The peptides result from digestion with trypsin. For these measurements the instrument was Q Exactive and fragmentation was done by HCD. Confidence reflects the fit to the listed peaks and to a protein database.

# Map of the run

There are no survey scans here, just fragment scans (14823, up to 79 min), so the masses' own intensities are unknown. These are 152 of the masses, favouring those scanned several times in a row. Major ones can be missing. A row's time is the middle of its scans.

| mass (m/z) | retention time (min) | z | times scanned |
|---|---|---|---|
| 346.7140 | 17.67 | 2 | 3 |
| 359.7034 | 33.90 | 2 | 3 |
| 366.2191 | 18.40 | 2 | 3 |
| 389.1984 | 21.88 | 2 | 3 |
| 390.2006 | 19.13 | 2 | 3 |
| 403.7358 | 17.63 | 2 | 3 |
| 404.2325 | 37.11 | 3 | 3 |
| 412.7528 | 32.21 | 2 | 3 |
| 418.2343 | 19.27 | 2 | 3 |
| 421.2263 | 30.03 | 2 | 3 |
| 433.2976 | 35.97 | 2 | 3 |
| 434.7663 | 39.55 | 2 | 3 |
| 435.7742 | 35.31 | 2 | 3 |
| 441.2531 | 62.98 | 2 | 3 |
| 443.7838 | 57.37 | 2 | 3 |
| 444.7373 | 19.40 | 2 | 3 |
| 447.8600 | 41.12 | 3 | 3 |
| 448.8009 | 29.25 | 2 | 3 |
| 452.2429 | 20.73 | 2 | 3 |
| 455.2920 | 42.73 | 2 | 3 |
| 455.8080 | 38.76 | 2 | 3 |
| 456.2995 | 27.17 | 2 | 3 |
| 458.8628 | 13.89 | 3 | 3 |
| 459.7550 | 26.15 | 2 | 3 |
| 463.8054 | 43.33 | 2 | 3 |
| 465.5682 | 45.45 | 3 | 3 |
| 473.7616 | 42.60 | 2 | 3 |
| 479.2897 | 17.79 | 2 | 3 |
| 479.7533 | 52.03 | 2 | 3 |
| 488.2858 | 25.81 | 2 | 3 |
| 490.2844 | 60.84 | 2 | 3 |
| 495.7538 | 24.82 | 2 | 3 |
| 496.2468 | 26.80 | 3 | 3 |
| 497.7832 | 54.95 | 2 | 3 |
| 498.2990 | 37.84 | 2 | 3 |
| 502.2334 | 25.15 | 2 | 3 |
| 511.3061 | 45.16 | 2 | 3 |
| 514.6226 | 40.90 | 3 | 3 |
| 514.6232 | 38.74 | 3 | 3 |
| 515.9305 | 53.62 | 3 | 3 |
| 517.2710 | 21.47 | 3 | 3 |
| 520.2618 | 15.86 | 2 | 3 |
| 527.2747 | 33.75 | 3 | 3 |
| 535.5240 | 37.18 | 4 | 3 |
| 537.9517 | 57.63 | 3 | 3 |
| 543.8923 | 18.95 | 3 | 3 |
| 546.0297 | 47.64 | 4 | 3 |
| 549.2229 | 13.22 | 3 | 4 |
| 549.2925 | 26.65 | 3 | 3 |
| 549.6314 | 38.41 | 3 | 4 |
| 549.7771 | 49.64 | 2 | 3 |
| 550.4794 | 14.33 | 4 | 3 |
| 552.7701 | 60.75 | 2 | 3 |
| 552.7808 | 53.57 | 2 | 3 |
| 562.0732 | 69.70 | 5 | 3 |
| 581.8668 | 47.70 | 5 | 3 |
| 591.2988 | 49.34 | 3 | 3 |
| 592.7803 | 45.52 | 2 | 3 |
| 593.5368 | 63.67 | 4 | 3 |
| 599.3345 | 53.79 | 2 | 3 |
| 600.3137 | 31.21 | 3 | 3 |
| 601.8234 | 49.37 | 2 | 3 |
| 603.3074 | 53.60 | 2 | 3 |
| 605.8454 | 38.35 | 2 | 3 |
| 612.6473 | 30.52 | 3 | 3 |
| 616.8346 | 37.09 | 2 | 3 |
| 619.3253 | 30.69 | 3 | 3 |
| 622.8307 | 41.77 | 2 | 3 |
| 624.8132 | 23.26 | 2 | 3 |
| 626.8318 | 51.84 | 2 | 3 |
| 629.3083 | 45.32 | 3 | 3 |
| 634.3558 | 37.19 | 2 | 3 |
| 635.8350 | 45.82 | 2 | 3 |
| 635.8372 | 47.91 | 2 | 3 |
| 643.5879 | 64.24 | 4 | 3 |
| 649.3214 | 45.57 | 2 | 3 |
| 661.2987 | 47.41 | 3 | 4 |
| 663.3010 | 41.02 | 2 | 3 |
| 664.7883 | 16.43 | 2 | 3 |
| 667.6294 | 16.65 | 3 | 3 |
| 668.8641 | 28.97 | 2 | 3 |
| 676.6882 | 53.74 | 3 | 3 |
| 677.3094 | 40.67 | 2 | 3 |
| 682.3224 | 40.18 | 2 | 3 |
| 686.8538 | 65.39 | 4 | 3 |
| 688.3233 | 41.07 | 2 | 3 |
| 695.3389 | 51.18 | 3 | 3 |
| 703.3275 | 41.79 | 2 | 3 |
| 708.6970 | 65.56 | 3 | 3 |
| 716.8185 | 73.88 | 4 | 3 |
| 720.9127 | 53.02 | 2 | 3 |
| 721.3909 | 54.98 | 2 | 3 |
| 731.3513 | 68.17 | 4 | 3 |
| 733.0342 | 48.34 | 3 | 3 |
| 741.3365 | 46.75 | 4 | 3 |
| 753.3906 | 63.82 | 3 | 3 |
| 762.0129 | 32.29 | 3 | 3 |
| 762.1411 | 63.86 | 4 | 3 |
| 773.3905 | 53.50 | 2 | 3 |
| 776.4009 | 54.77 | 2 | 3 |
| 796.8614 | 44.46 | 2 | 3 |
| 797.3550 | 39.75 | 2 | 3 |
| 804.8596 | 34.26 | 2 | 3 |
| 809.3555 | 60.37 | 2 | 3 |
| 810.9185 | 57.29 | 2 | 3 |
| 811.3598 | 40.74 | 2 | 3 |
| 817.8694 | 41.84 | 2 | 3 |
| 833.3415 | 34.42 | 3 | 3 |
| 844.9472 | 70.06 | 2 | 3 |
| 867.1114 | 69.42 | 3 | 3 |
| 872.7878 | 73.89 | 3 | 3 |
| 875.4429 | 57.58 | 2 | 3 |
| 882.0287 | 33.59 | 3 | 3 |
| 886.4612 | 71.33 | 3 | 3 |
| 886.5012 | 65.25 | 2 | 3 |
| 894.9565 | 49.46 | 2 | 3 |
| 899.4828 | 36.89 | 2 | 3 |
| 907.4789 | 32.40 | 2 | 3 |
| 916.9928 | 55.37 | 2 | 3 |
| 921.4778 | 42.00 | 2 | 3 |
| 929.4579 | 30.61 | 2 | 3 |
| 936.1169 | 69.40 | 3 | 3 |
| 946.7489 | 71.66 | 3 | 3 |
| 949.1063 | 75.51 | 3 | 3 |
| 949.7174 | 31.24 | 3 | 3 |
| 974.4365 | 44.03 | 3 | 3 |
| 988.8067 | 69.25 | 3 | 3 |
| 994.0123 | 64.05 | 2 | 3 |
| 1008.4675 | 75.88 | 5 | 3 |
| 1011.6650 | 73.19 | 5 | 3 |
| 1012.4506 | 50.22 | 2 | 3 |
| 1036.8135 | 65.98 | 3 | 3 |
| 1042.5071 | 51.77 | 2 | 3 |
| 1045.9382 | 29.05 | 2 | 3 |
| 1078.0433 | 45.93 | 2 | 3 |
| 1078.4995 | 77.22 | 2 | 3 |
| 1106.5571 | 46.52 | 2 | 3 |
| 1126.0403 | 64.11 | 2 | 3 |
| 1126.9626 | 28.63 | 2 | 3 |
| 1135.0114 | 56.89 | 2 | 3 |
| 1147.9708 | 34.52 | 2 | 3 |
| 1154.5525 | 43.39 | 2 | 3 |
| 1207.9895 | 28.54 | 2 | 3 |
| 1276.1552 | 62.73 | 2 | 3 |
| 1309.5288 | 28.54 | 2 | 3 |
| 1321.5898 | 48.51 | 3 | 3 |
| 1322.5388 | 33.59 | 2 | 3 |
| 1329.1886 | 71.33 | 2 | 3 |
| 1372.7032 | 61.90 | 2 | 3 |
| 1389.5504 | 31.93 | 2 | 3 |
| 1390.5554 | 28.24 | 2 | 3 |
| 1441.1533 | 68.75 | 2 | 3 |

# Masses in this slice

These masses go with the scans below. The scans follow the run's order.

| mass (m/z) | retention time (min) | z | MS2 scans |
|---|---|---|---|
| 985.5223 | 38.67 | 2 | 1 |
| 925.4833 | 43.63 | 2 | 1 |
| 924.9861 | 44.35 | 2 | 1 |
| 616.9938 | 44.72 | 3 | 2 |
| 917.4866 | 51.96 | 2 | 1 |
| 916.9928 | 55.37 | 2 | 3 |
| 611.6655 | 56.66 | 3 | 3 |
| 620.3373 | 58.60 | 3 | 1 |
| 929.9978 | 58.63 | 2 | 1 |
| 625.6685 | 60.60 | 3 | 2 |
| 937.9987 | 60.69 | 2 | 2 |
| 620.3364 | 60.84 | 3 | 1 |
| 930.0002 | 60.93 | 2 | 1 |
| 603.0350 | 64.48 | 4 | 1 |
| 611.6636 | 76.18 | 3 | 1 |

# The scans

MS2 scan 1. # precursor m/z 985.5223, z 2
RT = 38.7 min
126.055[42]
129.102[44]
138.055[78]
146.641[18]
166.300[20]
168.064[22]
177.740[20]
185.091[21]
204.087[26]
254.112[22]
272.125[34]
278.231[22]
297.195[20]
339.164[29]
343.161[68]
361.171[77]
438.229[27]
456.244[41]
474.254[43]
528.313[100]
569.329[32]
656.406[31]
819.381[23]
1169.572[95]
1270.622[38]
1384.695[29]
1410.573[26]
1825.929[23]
Rank 1: TTSAILITPEGDDKPGAVGK, probability 90%
Peak identities: 129.10 (y1-H2O), 185.09 (b2-H2O), 272.13 (b3-H2O), 343.16 (b4-H2O), 361.17 (b4), 456.24 (b5-H2O), 474.25 (b5), 528.31 (y6), 569.33 (b6-H2O), 656.41 (y7), 1169.57 (y12), 1270.62 (y13)

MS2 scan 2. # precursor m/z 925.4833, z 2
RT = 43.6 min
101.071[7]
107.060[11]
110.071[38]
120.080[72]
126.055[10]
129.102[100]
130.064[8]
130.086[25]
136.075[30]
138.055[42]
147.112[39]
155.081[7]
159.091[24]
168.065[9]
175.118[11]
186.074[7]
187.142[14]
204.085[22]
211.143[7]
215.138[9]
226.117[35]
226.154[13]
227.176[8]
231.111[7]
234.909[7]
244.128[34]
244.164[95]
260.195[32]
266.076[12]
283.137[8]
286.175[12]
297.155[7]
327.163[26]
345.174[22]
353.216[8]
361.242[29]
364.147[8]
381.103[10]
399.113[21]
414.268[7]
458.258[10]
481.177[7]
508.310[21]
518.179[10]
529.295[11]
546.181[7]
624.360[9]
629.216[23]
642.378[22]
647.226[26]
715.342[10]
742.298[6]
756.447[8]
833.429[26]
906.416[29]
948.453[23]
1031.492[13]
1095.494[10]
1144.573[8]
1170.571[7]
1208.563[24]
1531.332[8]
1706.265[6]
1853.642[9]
Rank 1: DKTIALIM(ox)N(deam)SSGSTGLPK, probability 99%
Peak identities: 129.10 (y1-H2O), 130.09 (y1-NH3), 147.11 (y1), 226.12 (b2-H2O), 226.15 (y2-H2O), 244.13 (b2), 244.16 (y2), 286.18 (int(TIA)), 327.16 (b3-H2O), 345.17 (b3), 414.27 (y4), 458.26 (b4), 529.30 (b5), 642.38 (b6), 833.43 (y9), 948.45 (y10), 1031.49 (y11-CH4SO), 1095.49 (y11), 1144.57 (y12-CH4SO)

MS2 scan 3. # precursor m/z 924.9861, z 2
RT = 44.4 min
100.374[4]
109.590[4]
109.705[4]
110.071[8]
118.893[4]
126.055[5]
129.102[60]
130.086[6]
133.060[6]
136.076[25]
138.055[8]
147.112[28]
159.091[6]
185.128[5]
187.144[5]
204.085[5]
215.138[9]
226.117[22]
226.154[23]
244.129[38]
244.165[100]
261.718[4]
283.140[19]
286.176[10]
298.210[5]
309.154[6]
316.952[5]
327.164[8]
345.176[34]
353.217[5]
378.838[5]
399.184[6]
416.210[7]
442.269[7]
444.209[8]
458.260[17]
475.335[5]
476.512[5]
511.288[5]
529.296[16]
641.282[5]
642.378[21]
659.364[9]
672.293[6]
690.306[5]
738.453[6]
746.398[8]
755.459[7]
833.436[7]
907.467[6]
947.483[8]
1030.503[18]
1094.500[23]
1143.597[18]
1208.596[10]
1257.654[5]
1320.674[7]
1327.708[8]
Against scan 2, this peptide measures about 0.99 Da lighter. Shared peaks include that scan's b2, b3, b4, b5, b6, y1, y2 and y9. Moved by the same mass: that scan's y11 to 1094.50.
Rank 1: DKTIALIM(ox)NSSGSTGLPK, probability 99%
Peak identities: 129.10 (y1-H2O), 130.09 (y1-NH3), 147.11 (y1), 185.13 (int(IA)), 187.14 (int(TI-CO)), 215.14 (int(TI)), 226.12 (b2-H2O), 226.15 (y2-H2O), 244.13 (b2), 244.17 (y2), 286.18 (int(TIA)), 298.21 (int(IAL)), 327.16 (b3-H2O), 345.18 (b3), 458.26 (b4), 511.29 (b5-H2O), 529.30 (b5), 642.38 (b6), 659.36 (y7), 746.40 (y8), 755.46 (b7), 833.44 (y9), 947.48 (y10), 1094.50 (y11), 1143.60 (y12-CH4SO), 1320.67 (y13), 1327.71 (y14-CH4SO)

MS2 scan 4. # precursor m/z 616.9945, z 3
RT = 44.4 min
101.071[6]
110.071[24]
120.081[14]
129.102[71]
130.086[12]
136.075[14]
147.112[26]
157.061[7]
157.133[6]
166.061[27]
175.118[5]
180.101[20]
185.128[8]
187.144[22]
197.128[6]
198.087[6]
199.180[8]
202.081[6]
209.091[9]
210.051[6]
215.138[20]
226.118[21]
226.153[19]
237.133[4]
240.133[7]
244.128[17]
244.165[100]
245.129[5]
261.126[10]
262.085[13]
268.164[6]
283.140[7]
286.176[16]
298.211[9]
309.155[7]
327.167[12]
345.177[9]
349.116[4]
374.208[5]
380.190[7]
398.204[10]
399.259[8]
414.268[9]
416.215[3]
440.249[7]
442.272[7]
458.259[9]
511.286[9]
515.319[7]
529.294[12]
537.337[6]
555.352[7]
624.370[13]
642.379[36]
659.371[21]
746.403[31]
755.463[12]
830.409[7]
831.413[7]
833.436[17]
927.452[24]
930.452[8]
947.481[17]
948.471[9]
The same neutral mass as scan 3, in a different charge state and at about the same time. Shared peaks include that scan's b6, b7, y1, y2, y7, y8, y9 and y10.
Rank 1: DKTIALIM(ox)NSSGSTGLPK, probability 99%
Peak identities: 129.10 (y1-H2O), 130.09 (y1-NH3), 147.11 (y1), 157.13 (int(IA-CO)), 185.13 (int(IA)), 187.14 (int(TI-CO)), 197.13 (int(TI-H2O)), 202.08 (int(NS)), 215.14 (int(TI)), 226.12 (b2-H2O), 226.15 (y2-H2O), 244.13 (b2), 244.17 (y2), 261.13 (int(IM(ox))), 262.09 (int(M(ox)N)), 268.16 (int(GLP)), 286.18 (int(TIA)), 298.21 (int(IAL)), 327.17 (b3-H2O), 345.18 (b3), 349.12 (int(M(ox)NS)), 374.21 (int(LIM(ox))), 399.26 (int(TIAL)), 414.27 (y4), 440.25 (b4-H2O), 458.26 (b4), 511.29 (b5-H2O), 515.32 (y5), 529.29 (b5), 624.37 (b6-H2O), 642.38 (b6), 659.37 (y7), 746.40 (y8), 755.46 (b7), 833.44 (y9), 930.45 (y10-NH3), 947.48 (y10)

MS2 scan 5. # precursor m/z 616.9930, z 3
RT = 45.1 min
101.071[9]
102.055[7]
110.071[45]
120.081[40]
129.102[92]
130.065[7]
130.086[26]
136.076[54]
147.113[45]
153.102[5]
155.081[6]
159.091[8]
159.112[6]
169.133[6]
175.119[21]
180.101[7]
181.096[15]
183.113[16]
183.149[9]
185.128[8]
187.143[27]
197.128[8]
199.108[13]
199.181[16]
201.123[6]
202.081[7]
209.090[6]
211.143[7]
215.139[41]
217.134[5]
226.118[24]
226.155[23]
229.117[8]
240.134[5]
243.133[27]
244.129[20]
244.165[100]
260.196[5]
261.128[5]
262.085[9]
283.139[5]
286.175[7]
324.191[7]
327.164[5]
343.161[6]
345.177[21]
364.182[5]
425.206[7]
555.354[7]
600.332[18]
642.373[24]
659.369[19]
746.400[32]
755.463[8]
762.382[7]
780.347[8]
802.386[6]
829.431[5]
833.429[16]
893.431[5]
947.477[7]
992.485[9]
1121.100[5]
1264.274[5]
The same neutral mass as scan 3, at another charge. Recurring here: scan 3's b6, b7, y1, y2, y7, y8, y9 and y10.
Rank 1: DKTIALIM(ox)NSSGSTGLPK, probability 99%
Peak identities: 129.10 (y1-H2O), 130.09 (y1-NH3), 147.11 (y1), 226.12 (b2-H2O), 226.16 (y2-H2O), 244.13 (b2), 244.17 (y2), 286.18 (int(TIA)), 327.16 (b3-H2O), 345.18 (b3), 642.37 (b6), 659.37 (y7), 746.40 (y8), 755.46 (b7), 833.43 (y9), 947.48 (y10)

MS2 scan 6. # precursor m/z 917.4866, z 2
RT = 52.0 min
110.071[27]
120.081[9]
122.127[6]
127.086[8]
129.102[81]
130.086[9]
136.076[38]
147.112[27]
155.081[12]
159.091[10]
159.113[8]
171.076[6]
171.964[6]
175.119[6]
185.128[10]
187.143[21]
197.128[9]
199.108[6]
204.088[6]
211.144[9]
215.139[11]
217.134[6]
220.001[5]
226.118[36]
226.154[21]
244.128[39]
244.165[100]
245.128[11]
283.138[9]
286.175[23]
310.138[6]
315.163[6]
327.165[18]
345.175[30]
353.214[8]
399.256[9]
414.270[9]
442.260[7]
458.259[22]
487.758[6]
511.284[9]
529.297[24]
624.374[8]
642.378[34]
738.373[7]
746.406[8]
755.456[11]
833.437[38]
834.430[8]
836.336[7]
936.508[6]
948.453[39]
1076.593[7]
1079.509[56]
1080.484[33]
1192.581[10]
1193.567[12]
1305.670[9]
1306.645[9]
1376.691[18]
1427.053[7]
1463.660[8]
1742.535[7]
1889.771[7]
Relative to scan 2, the neutral mass is about 15.99 Da lighter. Shared peaks include that scan's b4, b5, b6, y1, y2, y4, y9 and y10. Moved by the same mass: that scan's y11 to 1079.51.
Rank 1: DKTIALIMN(deam)SSGSTGLPK, probability 99%
Peak identities: 129.10 (y1-H2O), 130.09 (y1-NH3), 147.11 (y1), 185.13 (int(IA)), 187.14 (int(TI-CO)), 197.13 (int(TI-H2O)), 211.14 (int(LP)), 215.14 (int(TI)), 226.12 (b2-H2O), 226.15 (y2-H2O), 244.13 (b2), 244.17 (y2), 286.18 (int(TIA)), 327.17 (b3-H2O), 345.18 (b3), 399.26 (int(TIAL)), 414.27 (y4), 458.26 (b4), 511.28 (b5-H2O), 529.30 (b5), 624.37 (b6-H2O), 642.38 (b6), 746.41 (y8), 755.46 (b7), 833.44 (y9), 948.45 (y10), 1079.51 (y11), 1192.58 (y12), 1305.67 (y13), 1376.69 (y14)

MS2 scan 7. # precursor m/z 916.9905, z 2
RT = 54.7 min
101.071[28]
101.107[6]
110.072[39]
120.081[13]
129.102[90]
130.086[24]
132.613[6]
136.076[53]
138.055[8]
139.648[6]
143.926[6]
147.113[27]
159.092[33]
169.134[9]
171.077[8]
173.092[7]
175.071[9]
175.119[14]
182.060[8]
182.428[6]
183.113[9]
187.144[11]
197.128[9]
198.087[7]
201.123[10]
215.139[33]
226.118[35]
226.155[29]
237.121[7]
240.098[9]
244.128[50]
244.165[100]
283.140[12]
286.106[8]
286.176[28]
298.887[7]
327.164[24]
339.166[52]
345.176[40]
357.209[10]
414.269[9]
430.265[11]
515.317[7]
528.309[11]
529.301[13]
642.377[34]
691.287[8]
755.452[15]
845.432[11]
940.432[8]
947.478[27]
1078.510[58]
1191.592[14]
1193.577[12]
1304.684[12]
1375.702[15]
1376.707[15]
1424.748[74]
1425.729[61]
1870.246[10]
Against scan 6, this peptide measures about 0.99 Da lighter. Recurring here: that scan's b2, b3, b5, b6, b7, y1, y2 and y4. Shifted by that mass: that scan's y10 to 947.48, y11 to 1078.51, y12 to 1191.59, y13 to 1304.68, y14 to 1375.70.
Rank 1: DKTIALIMNSSGSTGLPK, probability 99%
Peak identities: 101.11 (immonium K), 129.10 (y1-H2O), 130.09 (y1-NH3), 147.11 (y1), 226.12 (b2-H2O), 226.16 (y2-H2O), 244.13 (b2), 244.17 (y2), 286.18 (int(TIA)), 327.16 (b3-H2O), 345.18 (b3), 414.27 (y4), 515.32 (y5), 529.30 (b5), 642.38 (b6), 755.45 (b7), 947.48 (y10), 1078.51 (y11), 1191.59 (y12), 1304.68 (y13), 1375.70 (y14), 1376.71 (y14+i)

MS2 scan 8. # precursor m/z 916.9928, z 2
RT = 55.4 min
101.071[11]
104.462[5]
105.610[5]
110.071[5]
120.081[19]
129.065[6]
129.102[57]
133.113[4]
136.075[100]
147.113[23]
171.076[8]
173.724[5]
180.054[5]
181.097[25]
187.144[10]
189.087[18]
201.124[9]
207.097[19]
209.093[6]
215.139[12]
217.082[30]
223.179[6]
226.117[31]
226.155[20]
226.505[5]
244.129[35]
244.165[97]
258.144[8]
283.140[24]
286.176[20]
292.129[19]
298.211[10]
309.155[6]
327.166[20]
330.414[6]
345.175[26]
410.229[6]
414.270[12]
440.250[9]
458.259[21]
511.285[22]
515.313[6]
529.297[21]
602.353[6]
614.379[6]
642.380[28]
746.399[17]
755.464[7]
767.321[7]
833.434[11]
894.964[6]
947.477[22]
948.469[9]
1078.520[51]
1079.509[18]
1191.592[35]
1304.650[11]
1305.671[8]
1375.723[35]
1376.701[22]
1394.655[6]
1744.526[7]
The same precursor as scan 7. Shared peaks include scan 7's y1, y2, y4, y5, y10, y11, y12 and y14.
Rank 1: DKTIALIMNSSGSTGLPK, probability 99%
Peak identities: 129.10 (y1-H2O), 147.11 (y1), 171.08 (int(ST-H2O)), 187.14 (int(TI-CO)), 189.09 (int(ST)), 215.14 (int(TI)), 226.12 (b2-H2O), 226.16 (y2-H2O), 244.13 (b2), 244.17 (y2), 286.18 (int(TIA)), 298.21 (int(IAL)), 327.17 (b3-H2O), 345.18 (b3), 414.27 (y4), 440.25 (b4-H2O), 458.26 (b4), 511.29 (b5-H2O), 515.31 (y5), 529.30 (b5), 602.35 (y6), 642.38 (b6), 746.40 (y8), 755.46 (b7), 833.43 (y9), 947.48 (y10), 1078.52 (y11), 1191.59 (y12), 1375.72 (y14)

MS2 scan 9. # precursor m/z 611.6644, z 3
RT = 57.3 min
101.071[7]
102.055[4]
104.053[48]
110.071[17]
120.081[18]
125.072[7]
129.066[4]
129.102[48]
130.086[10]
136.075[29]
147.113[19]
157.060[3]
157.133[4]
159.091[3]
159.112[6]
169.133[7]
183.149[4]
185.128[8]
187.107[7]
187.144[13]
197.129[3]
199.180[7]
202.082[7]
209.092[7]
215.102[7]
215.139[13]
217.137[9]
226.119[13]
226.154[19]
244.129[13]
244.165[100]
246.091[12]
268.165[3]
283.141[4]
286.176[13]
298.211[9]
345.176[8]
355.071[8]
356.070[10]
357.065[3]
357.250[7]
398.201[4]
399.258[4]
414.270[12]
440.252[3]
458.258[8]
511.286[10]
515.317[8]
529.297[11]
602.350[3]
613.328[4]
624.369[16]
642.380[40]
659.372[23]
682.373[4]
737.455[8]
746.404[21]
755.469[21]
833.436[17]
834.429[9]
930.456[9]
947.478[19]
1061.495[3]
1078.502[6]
Same neutral mass as scan 8, at another charge, but 2 min later. Shared peaks include that scan's y1, y2, y4, y5, y6, y8, y9 and y10.
Rank 1: DKTIALIMNSSGSTGLPK, probability 99%
Peak identities: 104.05 (immonium M), 129.10 (y1-H2O), 130.09 (y1-NH3), 147.11 (y1), 157.13 (int(IA-CO)), 185.13 (int(IA)), 187.14 (int(TI-CO)), 197.13 (int(TI-H2O)), 202.08 (int(NS)), 215.14 (int(TI)), 226.12 (b2-H2O), 226.15 (y2-H2O), 244.13 (b2), 244.17 (y2), 246.09 (int(MN)), 268.17 (int(GLP)), 286.18 (int(TIA)), 298.21 (int(IAL)), 345.18 (b3), 357.25 (y3), 399.26 (int(TIAL)), 414.27 (y4), 440.25 (b4-H2O), 458.26 (b4), 511.29 (b5-H2O), 515.32 (y5), 529.30 (b5), 602.35 (y6), 624.37 (b6-H2O), 642.38 (b6), 659.37 (y7), 737.46 (b7-H2O), 746.40 (y8), 755.47 (b7), 833.44 (y9), 930.46 (y10-NH3), 947.48 (y10), 1061.50 (y11-NH3)

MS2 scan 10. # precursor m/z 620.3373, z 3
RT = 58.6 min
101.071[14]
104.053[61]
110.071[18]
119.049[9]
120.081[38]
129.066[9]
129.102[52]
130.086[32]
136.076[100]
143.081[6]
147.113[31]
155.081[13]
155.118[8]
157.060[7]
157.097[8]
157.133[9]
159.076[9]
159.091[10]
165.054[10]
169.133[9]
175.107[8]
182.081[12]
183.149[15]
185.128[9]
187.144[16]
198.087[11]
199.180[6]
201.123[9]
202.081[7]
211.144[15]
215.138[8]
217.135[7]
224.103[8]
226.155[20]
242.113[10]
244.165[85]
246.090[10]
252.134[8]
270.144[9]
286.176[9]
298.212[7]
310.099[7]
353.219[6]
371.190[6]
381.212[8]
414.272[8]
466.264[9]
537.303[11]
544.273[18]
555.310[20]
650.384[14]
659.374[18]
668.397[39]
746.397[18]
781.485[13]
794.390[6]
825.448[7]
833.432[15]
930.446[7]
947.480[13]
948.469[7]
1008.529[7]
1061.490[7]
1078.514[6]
Compared with scan 9, this peptide measures about 26.02 Da heavier. Recurring here: scan 9's y1, y2, y4, y7, y8, y9 and y10. Moved by the same mass: scan 9's b2 to 270.14, b3 to 371.19, b5 to 555.31, b6 to 668.40, b7 to 781.49.
Rank 1: (+26)-DKTIALIMNSSGSTGLPK, probability 85% / something unlisted, probability 15%
Peak identities: 104.05 (immonium M), 129.10 (y1-H2O), 130.09 (y1-NH3), 147.11 (y1), 157.13 (int(IA-CO)), 159.08 (int(TG)), 183.15 (int(LP-CO)), 185.13 (int(IA)), 187.14 (int(TI-CO)), 202.08 (int(NS)), 211.14 (int(LP)), 215.14 (int(TI)), 226.16 (y2-H2O), 244.17 (y2), 246.09 (int(MN)), 252.13 (b2-H2O), 270.14 (b2), 286.18 (int(TIA)), 298.21 (int(IAL)), 371.19 (b3), 414.27 (y4), 466.26 (b4-H2O), 537.30 (b5-H2O), 555.31 (b5), 650.38 (b6-H2O), 659.37 (y7), 668.40 (b6), 746.40 (y8), 781.49 (b7), 833.43 (y9), 930.45 (y10-NH3), 947.48 (y10), 1061.49 (y11-NH3), 1078.51 (y11)

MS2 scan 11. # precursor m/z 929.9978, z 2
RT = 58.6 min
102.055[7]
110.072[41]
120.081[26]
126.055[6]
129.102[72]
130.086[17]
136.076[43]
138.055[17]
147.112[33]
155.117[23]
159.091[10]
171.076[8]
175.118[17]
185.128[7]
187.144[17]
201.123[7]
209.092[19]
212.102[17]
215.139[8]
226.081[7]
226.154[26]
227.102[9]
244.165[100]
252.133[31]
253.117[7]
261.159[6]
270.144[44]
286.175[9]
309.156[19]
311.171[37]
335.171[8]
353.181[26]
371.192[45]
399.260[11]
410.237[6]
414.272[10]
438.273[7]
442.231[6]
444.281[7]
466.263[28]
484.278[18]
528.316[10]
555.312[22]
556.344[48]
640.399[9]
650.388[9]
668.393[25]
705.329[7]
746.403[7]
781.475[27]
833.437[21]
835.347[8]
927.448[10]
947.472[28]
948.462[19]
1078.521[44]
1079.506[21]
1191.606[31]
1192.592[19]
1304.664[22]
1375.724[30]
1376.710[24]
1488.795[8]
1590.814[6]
The same neutral mass as scan 10, in a different charge state and at about the same time. Recurring here: that scan's b7, y1, y2, y4, y8, y9, y10 and y11.
Rank 1: (+26)-DKTIALIMNSSGSTGLPK, probability 85% / something unlisted, probability 15%
Peak identities: 129.10 (y1-H2O), 130.09 (y1-NH3), 147.11 (y1), 185.13 (int(IA)), 187.14 (int(TI-CO)), 215.14 (int(TI)), 226.15 (y2-H2O), 244.17 (y2), 252.13 (b2-H2O), 253.12 (b2-NH3), 270.14 (b2), 286.18 (int(TIA)), 353.18 (b3-H2O), 371.19 (b3), 399.26 (int(TIAL)), 414.27 (y4), 466.26 (b4-H2O), 484.28 (b4), 555.31 (b5), 640.40 (a6), 650.39 (b6-H2O), 668.39 (b6), 746.40 (y8), 781.48 (b7), 833.44 (y9), 947.47 (y10), 1078.52 (y11), 1191.61 (y12), 1304.66 (y13), 1375.72 (y14), 1488.80 (y15)

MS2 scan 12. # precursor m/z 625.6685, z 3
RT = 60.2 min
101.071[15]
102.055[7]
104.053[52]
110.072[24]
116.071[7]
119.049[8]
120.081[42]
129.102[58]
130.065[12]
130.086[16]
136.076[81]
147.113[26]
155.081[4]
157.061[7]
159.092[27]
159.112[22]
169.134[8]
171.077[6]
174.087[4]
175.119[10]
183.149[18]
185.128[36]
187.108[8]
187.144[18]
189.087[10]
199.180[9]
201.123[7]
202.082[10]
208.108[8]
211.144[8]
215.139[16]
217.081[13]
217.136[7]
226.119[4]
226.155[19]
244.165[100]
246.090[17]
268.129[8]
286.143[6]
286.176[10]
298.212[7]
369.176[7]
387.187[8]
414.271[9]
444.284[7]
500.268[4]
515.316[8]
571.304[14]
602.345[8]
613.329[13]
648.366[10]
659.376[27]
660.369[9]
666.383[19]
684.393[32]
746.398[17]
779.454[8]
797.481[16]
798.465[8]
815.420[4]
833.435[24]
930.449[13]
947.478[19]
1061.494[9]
Compared with scan 9, the neutral mass is about 42.01 Da heavier. Recurring here: scan 9's y2, y4, y5, y6, y7, y8, y9 and y10. Shifted by that mass: scan 9's b2 to 286.14, b3 to 387.19, b4 to 500.27, b5 to 571.30, b6 to 684.39.
Rank 1: (ac)-DKTIALIMNSSGSTGLPK, probability 80% / something unlisted, probability 20%
Peak identities: 104.05 (immonium M), 129.10 (y1-H2O), 130.09 (y1-NH3), 147.11 (y1), 171.08 (int(ST-H2O)), 174.09 (int(NS-CO)), 183.15 (int(LP-CO)), 185.13 (int(IA)), 187.14 (int(TI-CO)), 189.09 (int(ST)), 202.08 (int(NS)), 211.14 (int(LP)), 215.14 (int(TI)), 226.16 (y2-H2O), 244.17 (y2), 246.09 (int(MN)), 268.13 (b2-H2O), 286.14 (b2), 286.18 (int(TIA)), 298.21 (int(IAL)), 369.18 (b3-H2O), 387.19 (b3), 414.27 (y4), 500.27 (b4), 515.32 (y5), 571.30 (b5), 602.35 (y6), 659.38 (y7), 666.38 (b6-H2O), 684.39 (b6), 746.40 (y8), 779.45 (b7-H2O), 797.48 (b7), 815.42 (y9-H2O), 833.44 (y9), 930.45 (y10-NH3), 947.48 (y10), 1061.49 (y11-NH3)

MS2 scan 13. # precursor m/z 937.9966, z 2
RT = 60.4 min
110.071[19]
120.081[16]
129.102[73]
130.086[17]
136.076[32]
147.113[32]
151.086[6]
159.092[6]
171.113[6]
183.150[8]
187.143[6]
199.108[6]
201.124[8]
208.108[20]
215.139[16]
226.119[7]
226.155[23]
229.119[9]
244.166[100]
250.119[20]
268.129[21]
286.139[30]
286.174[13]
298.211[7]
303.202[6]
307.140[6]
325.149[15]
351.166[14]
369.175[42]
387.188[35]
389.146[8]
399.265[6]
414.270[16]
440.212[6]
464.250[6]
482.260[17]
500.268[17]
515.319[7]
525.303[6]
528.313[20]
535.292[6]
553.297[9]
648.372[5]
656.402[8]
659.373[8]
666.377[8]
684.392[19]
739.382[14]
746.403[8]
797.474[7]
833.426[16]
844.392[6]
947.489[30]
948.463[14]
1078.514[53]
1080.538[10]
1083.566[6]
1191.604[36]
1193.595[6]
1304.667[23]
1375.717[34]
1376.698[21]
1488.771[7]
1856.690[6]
Against scan 9, the neutral mass is about 42.01 Da heavier. Recurring here: scan 9's y1, y2, y4, y5, y7, y8, y9 and y10. Shifted by that mass: that scan's b2 to 286.14, b3 to 387.19, b4 to 500.27, b6 to 684.39, b7 to 797.47.
Rank 1: (ac)-DKTIALIMNSSGSTGLPK, probability 70% / DK(ac)TIALIMNSSGSTGLPK, probability 15%
Peak identities (first sequence): 129.10 (y1-H2O), 130.09 (y1-NH3), 147.11 (y1), 171.11 (int(GL)), 187.14 (int(TI-CO)), 215.14 (int(TI)), 226.16 (y2-H2O), 244.17 (y2), 268.13 (b2-H2O), 286.14 (b2), 286.17 (int(TIA)), 298.21 (int(IAL)), 369.18 (b3-H2O), 387.19 (b3), 414.27 (y4), 482.26 (b4-H2O), 500.27 (b4), 515.32 (y5), 553.30 (b5-H2O), 659.37 (y7), 666.38 (b6-H2O), 684.39 (b6), 746.40 (y8), 797.47 (b7), 833.43 (y9), 947.49 (y10), 1078.51 (y11), 1191.60 (y12), 1304.67 (y13), 1375.72 (y14)

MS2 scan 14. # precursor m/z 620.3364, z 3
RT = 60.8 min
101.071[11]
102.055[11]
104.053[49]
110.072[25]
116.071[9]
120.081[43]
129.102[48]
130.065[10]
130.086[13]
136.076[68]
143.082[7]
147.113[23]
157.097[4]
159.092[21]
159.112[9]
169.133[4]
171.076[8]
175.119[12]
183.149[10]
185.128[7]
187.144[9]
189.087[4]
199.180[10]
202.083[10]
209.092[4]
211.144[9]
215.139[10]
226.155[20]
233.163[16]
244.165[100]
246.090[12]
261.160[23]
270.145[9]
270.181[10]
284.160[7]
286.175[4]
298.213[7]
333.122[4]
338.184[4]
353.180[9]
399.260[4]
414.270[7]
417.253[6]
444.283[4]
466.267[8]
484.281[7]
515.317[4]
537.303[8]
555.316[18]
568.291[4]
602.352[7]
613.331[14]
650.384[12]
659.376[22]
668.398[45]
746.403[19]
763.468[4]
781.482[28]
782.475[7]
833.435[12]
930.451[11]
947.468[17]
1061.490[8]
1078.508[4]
The same precursor as scan 10, but 2 min later. The peaks in common include that scan's y1, y2, y4, y7, y8, y9, y10 and y11.
Rank 1: (+26)-DKTIALIMNSSGSTGLPK, probability 85% / something unlisted, probability 15%
Peak identities: 104.05 (immonium M), 129.10 (y1-H2O), 130.09 (y1-NH3), 147.11 (y1), 171.08 (int(ST-H2O)), 183.15 (int(LP-CO)), 185.13 (int(IA)), 187.14 (int(TI-CO)), 189.09 (int(ST)), 202.08 (int(NS)), 211.14 (int(LP)), 215.14 (int(TI)), 226.16 (y2-H2O), 244.17 (y2), 246.09 (int(MN)), 270.15 (b2), 286.18 (int(TIA)), 298.21 (int(IAL)), 333.12 (int(MNS)), 353.18 (b3-H2O), 399.26 (int(TIAL)), 414.27 (y4), 466.27 (b4-H2O), 484.28 (b4), 515.32 (y5), 537.30 (b5-H2O), 555.32 (b5), 602.35 (y6), 650.38 (b6-H2O), 659.38 (y7), 668.40 (b6), 746.40 (y8), 763.47 (b7-H2O), 781.48 (b7), 833.44 (y9), 930.45 (y10-NH3), 947.47 (y10), 1061.49 (y11-NH3), 1078.51 (y11)

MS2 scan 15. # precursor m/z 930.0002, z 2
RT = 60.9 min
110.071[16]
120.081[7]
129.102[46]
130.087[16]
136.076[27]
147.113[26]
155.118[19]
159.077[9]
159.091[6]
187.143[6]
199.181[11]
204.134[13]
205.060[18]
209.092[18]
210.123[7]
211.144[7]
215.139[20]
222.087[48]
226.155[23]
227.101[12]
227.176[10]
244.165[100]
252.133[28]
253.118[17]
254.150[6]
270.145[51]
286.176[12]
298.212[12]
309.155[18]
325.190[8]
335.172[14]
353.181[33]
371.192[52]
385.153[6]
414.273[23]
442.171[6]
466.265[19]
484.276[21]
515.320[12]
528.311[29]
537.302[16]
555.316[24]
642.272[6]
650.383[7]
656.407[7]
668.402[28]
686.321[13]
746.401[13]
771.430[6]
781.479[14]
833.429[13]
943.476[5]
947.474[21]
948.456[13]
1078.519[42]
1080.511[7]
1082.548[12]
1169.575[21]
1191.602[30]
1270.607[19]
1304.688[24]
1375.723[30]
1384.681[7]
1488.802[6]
Same neutral mass as scan 14, in a different charge state and at about the same time. Recurring here: scan 14's y1, y2, y4, y5, y8, y9, y10 and y11.
Rank 1: (+26)-DKTIALIMNSSGSTGLPK, probability 85% / something unlisted, probability 15%
Peak identities: 129.10 (y1-H2O), 130.09 (y1-NH3), 147.11 (y1), 159.08 (int(TG)), 187.14 (int(TI-CO)), 199.18 (int(LI-CO)), 211.14 (int(LP)), 215.14 (int(TI)), 226.16 (y2-H2O), 227.18 (int(LI)), 244.17 (y2), 252.13 (b2-H2O), 253.12 (b2-NH3), 270.15 (b2), 286.18 (int(TIA)), 298.21 (int(IAL)), 353.18 (b3-H2O), 371.19 (b3), 414.27 (y4), 466.27 (b4-H2O), 484.28 (b4), 515.32 (y5), 537.30 (b5-H2O), 555.32 (b5), 650.38 (b6-H2O), 668.40 (b6), 746.40 (y8), 781.48 (b7), 833.43 (y9), 947.47 (y10), 1078.52 (y11), 1191.60 (y12), 1304.69 (y13), 1375.72 (y14), 1488.80 (y15)

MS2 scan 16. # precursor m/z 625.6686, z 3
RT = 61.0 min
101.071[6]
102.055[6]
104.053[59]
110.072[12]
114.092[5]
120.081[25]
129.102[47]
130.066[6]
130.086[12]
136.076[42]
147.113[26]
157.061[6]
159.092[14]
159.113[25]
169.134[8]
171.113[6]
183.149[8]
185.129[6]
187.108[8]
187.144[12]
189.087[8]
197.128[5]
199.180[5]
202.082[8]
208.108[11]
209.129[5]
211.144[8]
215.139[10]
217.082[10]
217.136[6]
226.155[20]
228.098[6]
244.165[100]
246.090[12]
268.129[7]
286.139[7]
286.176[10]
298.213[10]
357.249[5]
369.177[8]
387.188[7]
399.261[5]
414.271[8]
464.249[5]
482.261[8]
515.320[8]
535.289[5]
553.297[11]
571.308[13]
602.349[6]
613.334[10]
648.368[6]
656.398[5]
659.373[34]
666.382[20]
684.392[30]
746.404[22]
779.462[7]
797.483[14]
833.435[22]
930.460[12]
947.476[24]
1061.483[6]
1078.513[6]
Compared with scan 9, this peptide measures about 42.01 Da heavier. The peaks in common include scan 9's y3, y4, y5, y6, y7, y8, y9 and y10. Shifted by that mass: scan 9's b2 to 286.14, b3 to 387.19, b5 to 571.31, b6 to 684.39, b7 to 797.48.
Rank 1: (ac)-DKTIALIMNSSGSTGLPK, probability 80% / DK(ac)TIALIMNSSGSTGLPK, probability 5%
Peak identities (first sequence): 104.05 (immonium M), 129.10 (y1-H2O), 130.09 (y1-NH3), 147.11 (y1), 171.11 (int(GL)), 183.15 (int(LP-CO)), 185.13 (int(IA)), 187.14 (int(TI-CO)), 189.09 (int(ST)), 197.13 (int(TI-H2O)), 202.08 (int(NS)), 211.14 (int(LP)), 215.14 (int(TI)), 226.16 (y2-H2O), 244.17 (y2), 246.09 (int(MN)), 268.13 (b2-H2O), 286.14 (b2), 286.18 (int(TIA)), 298.21 (int(IAL)), 357.25 (y3), 369.18 (b3-H2O), 387.19 (b3), 399.26 (int(TIAL)), 414.27 (y4), 482.26 (b4-H2O), 515.32 (y5), 553.30 (b5-H2O), 571.31 (b5), 602.35 (y6), 656.40 (a6), 659.37 (y7), 666.38 (b6-H2O), 684.39 (b6), 746.40 (y8), 779.46 (b7-H2O), 797.48 (b7), 833.44 (y9), 930.46 (y10-NH3), 947.48 (y10), 1061.48 (y11-NH3), 1078.51 (y11)

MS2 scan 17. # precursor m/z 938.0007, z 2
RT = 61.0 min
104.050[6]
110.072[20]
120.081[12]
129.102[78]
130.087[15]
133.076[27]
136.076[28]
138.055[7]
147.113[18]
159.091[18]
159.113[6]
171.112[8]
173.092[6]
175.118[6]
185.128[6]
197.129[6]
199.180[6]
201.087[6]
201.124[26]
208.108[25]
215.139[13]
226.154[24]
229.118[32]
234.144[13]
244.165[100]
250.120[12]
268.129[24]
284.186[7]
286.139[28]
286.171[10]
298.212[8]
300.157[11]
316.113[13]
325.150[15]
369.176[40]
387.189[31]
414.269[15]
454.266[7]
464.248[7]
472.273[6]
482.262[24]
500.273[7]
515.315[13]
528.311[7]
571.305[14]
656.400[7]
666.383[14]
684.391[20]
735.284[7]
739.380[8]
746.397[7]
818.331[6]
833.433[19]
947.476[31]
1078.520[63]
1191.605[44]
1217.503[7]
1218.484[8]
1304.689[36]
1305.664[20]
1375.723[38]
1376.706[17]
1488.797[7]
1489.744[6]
Relative to scan 9, the neutral mass is about 42.02 Da heavier. Shared peaks include that scan's y1, y2, y4, y5, y8, y9 and y10. Shifted by that mass: that scan's b2 to 286.14, b3 to 387.19, b4 to 500.27, b5 to 571.31, b6 to 684.39.
Rank 1: (ac)-DKTIALIMNSSGSTGLPK, probability 65% / DK(ac)TIALIMNSSGSTGLPK, probability 25%
Peak identities (first sequence): 104.05 (immonium M), 129.10 (y1-H2O), 130.09 (y1-NH3), 147.11 (y1), 171.11 (int(GL)), 185.13 (int(IA)), 197.13 (int(TI-H2O)), 215.14 (int(TI)), 226.15 (y2-H2O), 244.17 (y2), 268.13 (b2-H2O), 286.14 (b2), 298.21 (int(IAL)), 369.18 (b3-H2O), 387.19 (b3), 414.27 (y4), 472.27 (a4), 482.26 (b4-H2O), 500.27 (b4), 515.32 (y5), 571.31 (b5), 656.40 (a6), 666.38 (b6-H2O), 684.39 (b6), 746.40 (y8), 833.43 (y9), 947.48 (y10), 1078.52 (y11), 1191.61 (y12), 1304.69 (y13), 1375.72 (y14), 1488.80 (y15)

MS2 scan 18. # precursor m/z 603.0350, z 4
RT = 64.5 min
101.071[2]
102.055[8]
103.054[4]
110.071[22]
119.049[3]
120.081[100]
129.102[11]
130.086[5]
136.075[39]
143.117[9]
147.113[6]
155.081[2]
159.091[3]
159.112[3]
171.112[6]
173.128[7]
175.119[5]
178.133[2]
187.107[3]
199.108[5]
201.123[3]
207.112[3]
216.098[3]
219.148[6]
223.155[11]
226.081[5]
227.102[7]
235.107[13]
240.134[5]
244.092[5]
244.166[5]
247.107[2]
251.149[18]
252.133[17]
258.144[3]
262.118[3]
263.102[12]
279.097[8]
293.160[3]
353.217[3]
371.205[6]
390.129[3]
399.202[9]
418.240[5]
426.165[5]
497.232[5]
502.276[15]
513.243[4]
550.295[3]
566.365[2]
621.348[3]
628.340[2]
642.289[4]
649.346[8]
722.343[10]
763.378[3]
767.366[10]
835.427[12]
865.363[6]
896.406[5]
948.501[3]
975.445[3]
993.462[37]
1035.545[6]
Rank 1: HLPPGFNEYDFVPESFDRDK, probability 90%
Peak identities: 102.06 (immonium E), 110.07 (immonium H), 120.08 (immonium F), 129.10 (y1-H2O), 130.09 (y1-NH3), 136.08 (immonium Y), 147.11 (y1), 155.08 (int(PG)), 199.11 (int(PE-CO)), 207.11 (int(SF-CO)), 216.10 (int(NE-CO)), 223.16 (a2), 226.08 (int(NE-H2O)), 227.10 (int(PE)), 235.11 (int(SF)), 244.09 (int(NE)), 251.15 (b2), 252.13 (int(PPG)), 262.12 (int(FN)), 263.10 (int(DF)), 279.10 (int(YD)), 399.20 (int(PPGF)), 418.24 (y3), 426.17 (int(YDF)), 497.23 (y8^2), 502.28 (b5), 513.24 (int(PPGFN)), 621.35 (a6), 642.29 (int(PPGFNE)), 649.35 (b6), 763.38 (b7), 767.37 (y6), 896.41 (y7), 975.45 (y8-H2O), 993.46 (y8)

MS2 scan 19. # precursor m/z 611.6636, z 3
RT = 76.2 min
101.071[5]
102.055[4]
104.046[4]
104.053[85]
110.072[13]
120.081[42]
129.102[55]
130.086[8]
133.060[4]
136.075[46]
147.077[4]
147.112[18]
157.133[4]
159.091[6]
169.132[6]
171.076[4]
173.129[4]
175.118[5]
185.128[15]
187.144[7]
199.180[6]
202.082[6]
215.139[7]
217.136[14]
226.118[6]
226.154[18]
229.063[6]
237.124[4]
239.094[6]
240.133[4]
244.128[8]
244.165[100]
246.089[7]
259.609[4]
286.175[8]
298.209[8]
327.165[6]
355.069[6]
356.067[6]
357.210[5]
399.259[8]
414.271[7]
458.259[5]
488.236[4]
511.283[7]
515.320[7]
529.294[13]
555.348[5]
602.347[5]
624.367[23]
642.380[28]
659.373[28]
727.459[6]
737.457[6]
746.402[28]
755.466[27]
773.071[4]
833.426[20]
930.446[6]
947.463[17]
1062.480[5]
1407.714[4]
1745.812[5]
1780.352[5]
Same neutral mass as scan 8, in a different charge state, but 21 min later. The peaks in common include scan 8's y1, y2, y4, y5, y6, y8, y9 and y10.
Rank 1: DKTIALIMNSSGSTGLPK, probability 99%
Peak identities: 104.05 (immonium M), 129.10 (y1-H2O), 130.09 (y1-NH3), 147.11 (y1), 157.13 (int(IA-CO)), 185.13 (int(IA)), 187.14 (int(TI-CO)), 202.08 (int(NS)), 215.14 (int(TI)), 226.12 (b2-H2O), 226.15 (y2-H2O), 244.13 (b2), 244.17 (y2), 246.09 (int(MN)), 286.18 (int(TIA)), 298.21 (int(IAL)), 327.17 (b3-H2O), 399.26 (int(TIAL)), 414.27 (y4), 458.26 (b4), 511.28 (b5-H2O), 515.32 (y5), 529.29 (b5), 602.35 (y6), 624.37 (b6-H2O), 642.38 (b6), 659.37 (y7), 737.46 (b7-H2O), 746.40 (y8), 755.47 (b7), 833.43 (y9), 930.45 (y10-NH3), 947.46 (y10)

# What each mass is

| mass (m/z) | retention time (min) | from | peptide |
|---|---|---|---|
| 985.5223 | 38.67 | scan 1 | TTSAILITPEGDDKPGAVGK |
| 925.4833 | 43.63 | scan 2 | DKTIALIM(ox)N(deam)SSGSTGLPK |
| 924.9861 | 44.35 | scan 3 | DKTIALIM(ox)NSSGSTGLPK |
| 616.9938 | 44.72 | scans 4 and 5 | DKTIALIM(ox)NSSGSTGLPK |
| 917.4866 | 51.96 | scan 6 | DKTIALIMN(deam)SSGSTGLPK |
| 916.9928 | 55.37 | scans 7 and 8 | DKTIALIMNSSGSTGLPK |
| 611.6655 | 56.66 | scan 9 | DKTIALIMNSSGSTGLPK |
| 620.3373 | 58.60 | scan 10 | (+26)-DKTIALIMNSSGSTGLPK |
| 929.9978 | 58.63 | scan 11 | (+26)-DKTIALIMNSSGSTGLPK |
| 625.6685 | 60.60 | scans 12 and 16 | (ac)-DKTIALIMNSSGSTGLPK (uncertain) |
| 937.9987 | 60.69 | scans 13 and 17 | (ac)-DKTIALIMNSSGSTGLPK (site uncertain) |
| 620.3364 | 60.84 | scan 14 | (+26)-DKTIALIMNSSGSTGLPK |
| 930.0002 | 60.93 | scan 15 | (+26)-DKTIALIMNSSGSTGLPK |
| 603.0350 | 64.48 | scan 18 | HLPPGFNEYDFVPESFDRDK |
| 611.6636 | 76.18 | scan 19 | DKTIALIMNSSGSTGLPK |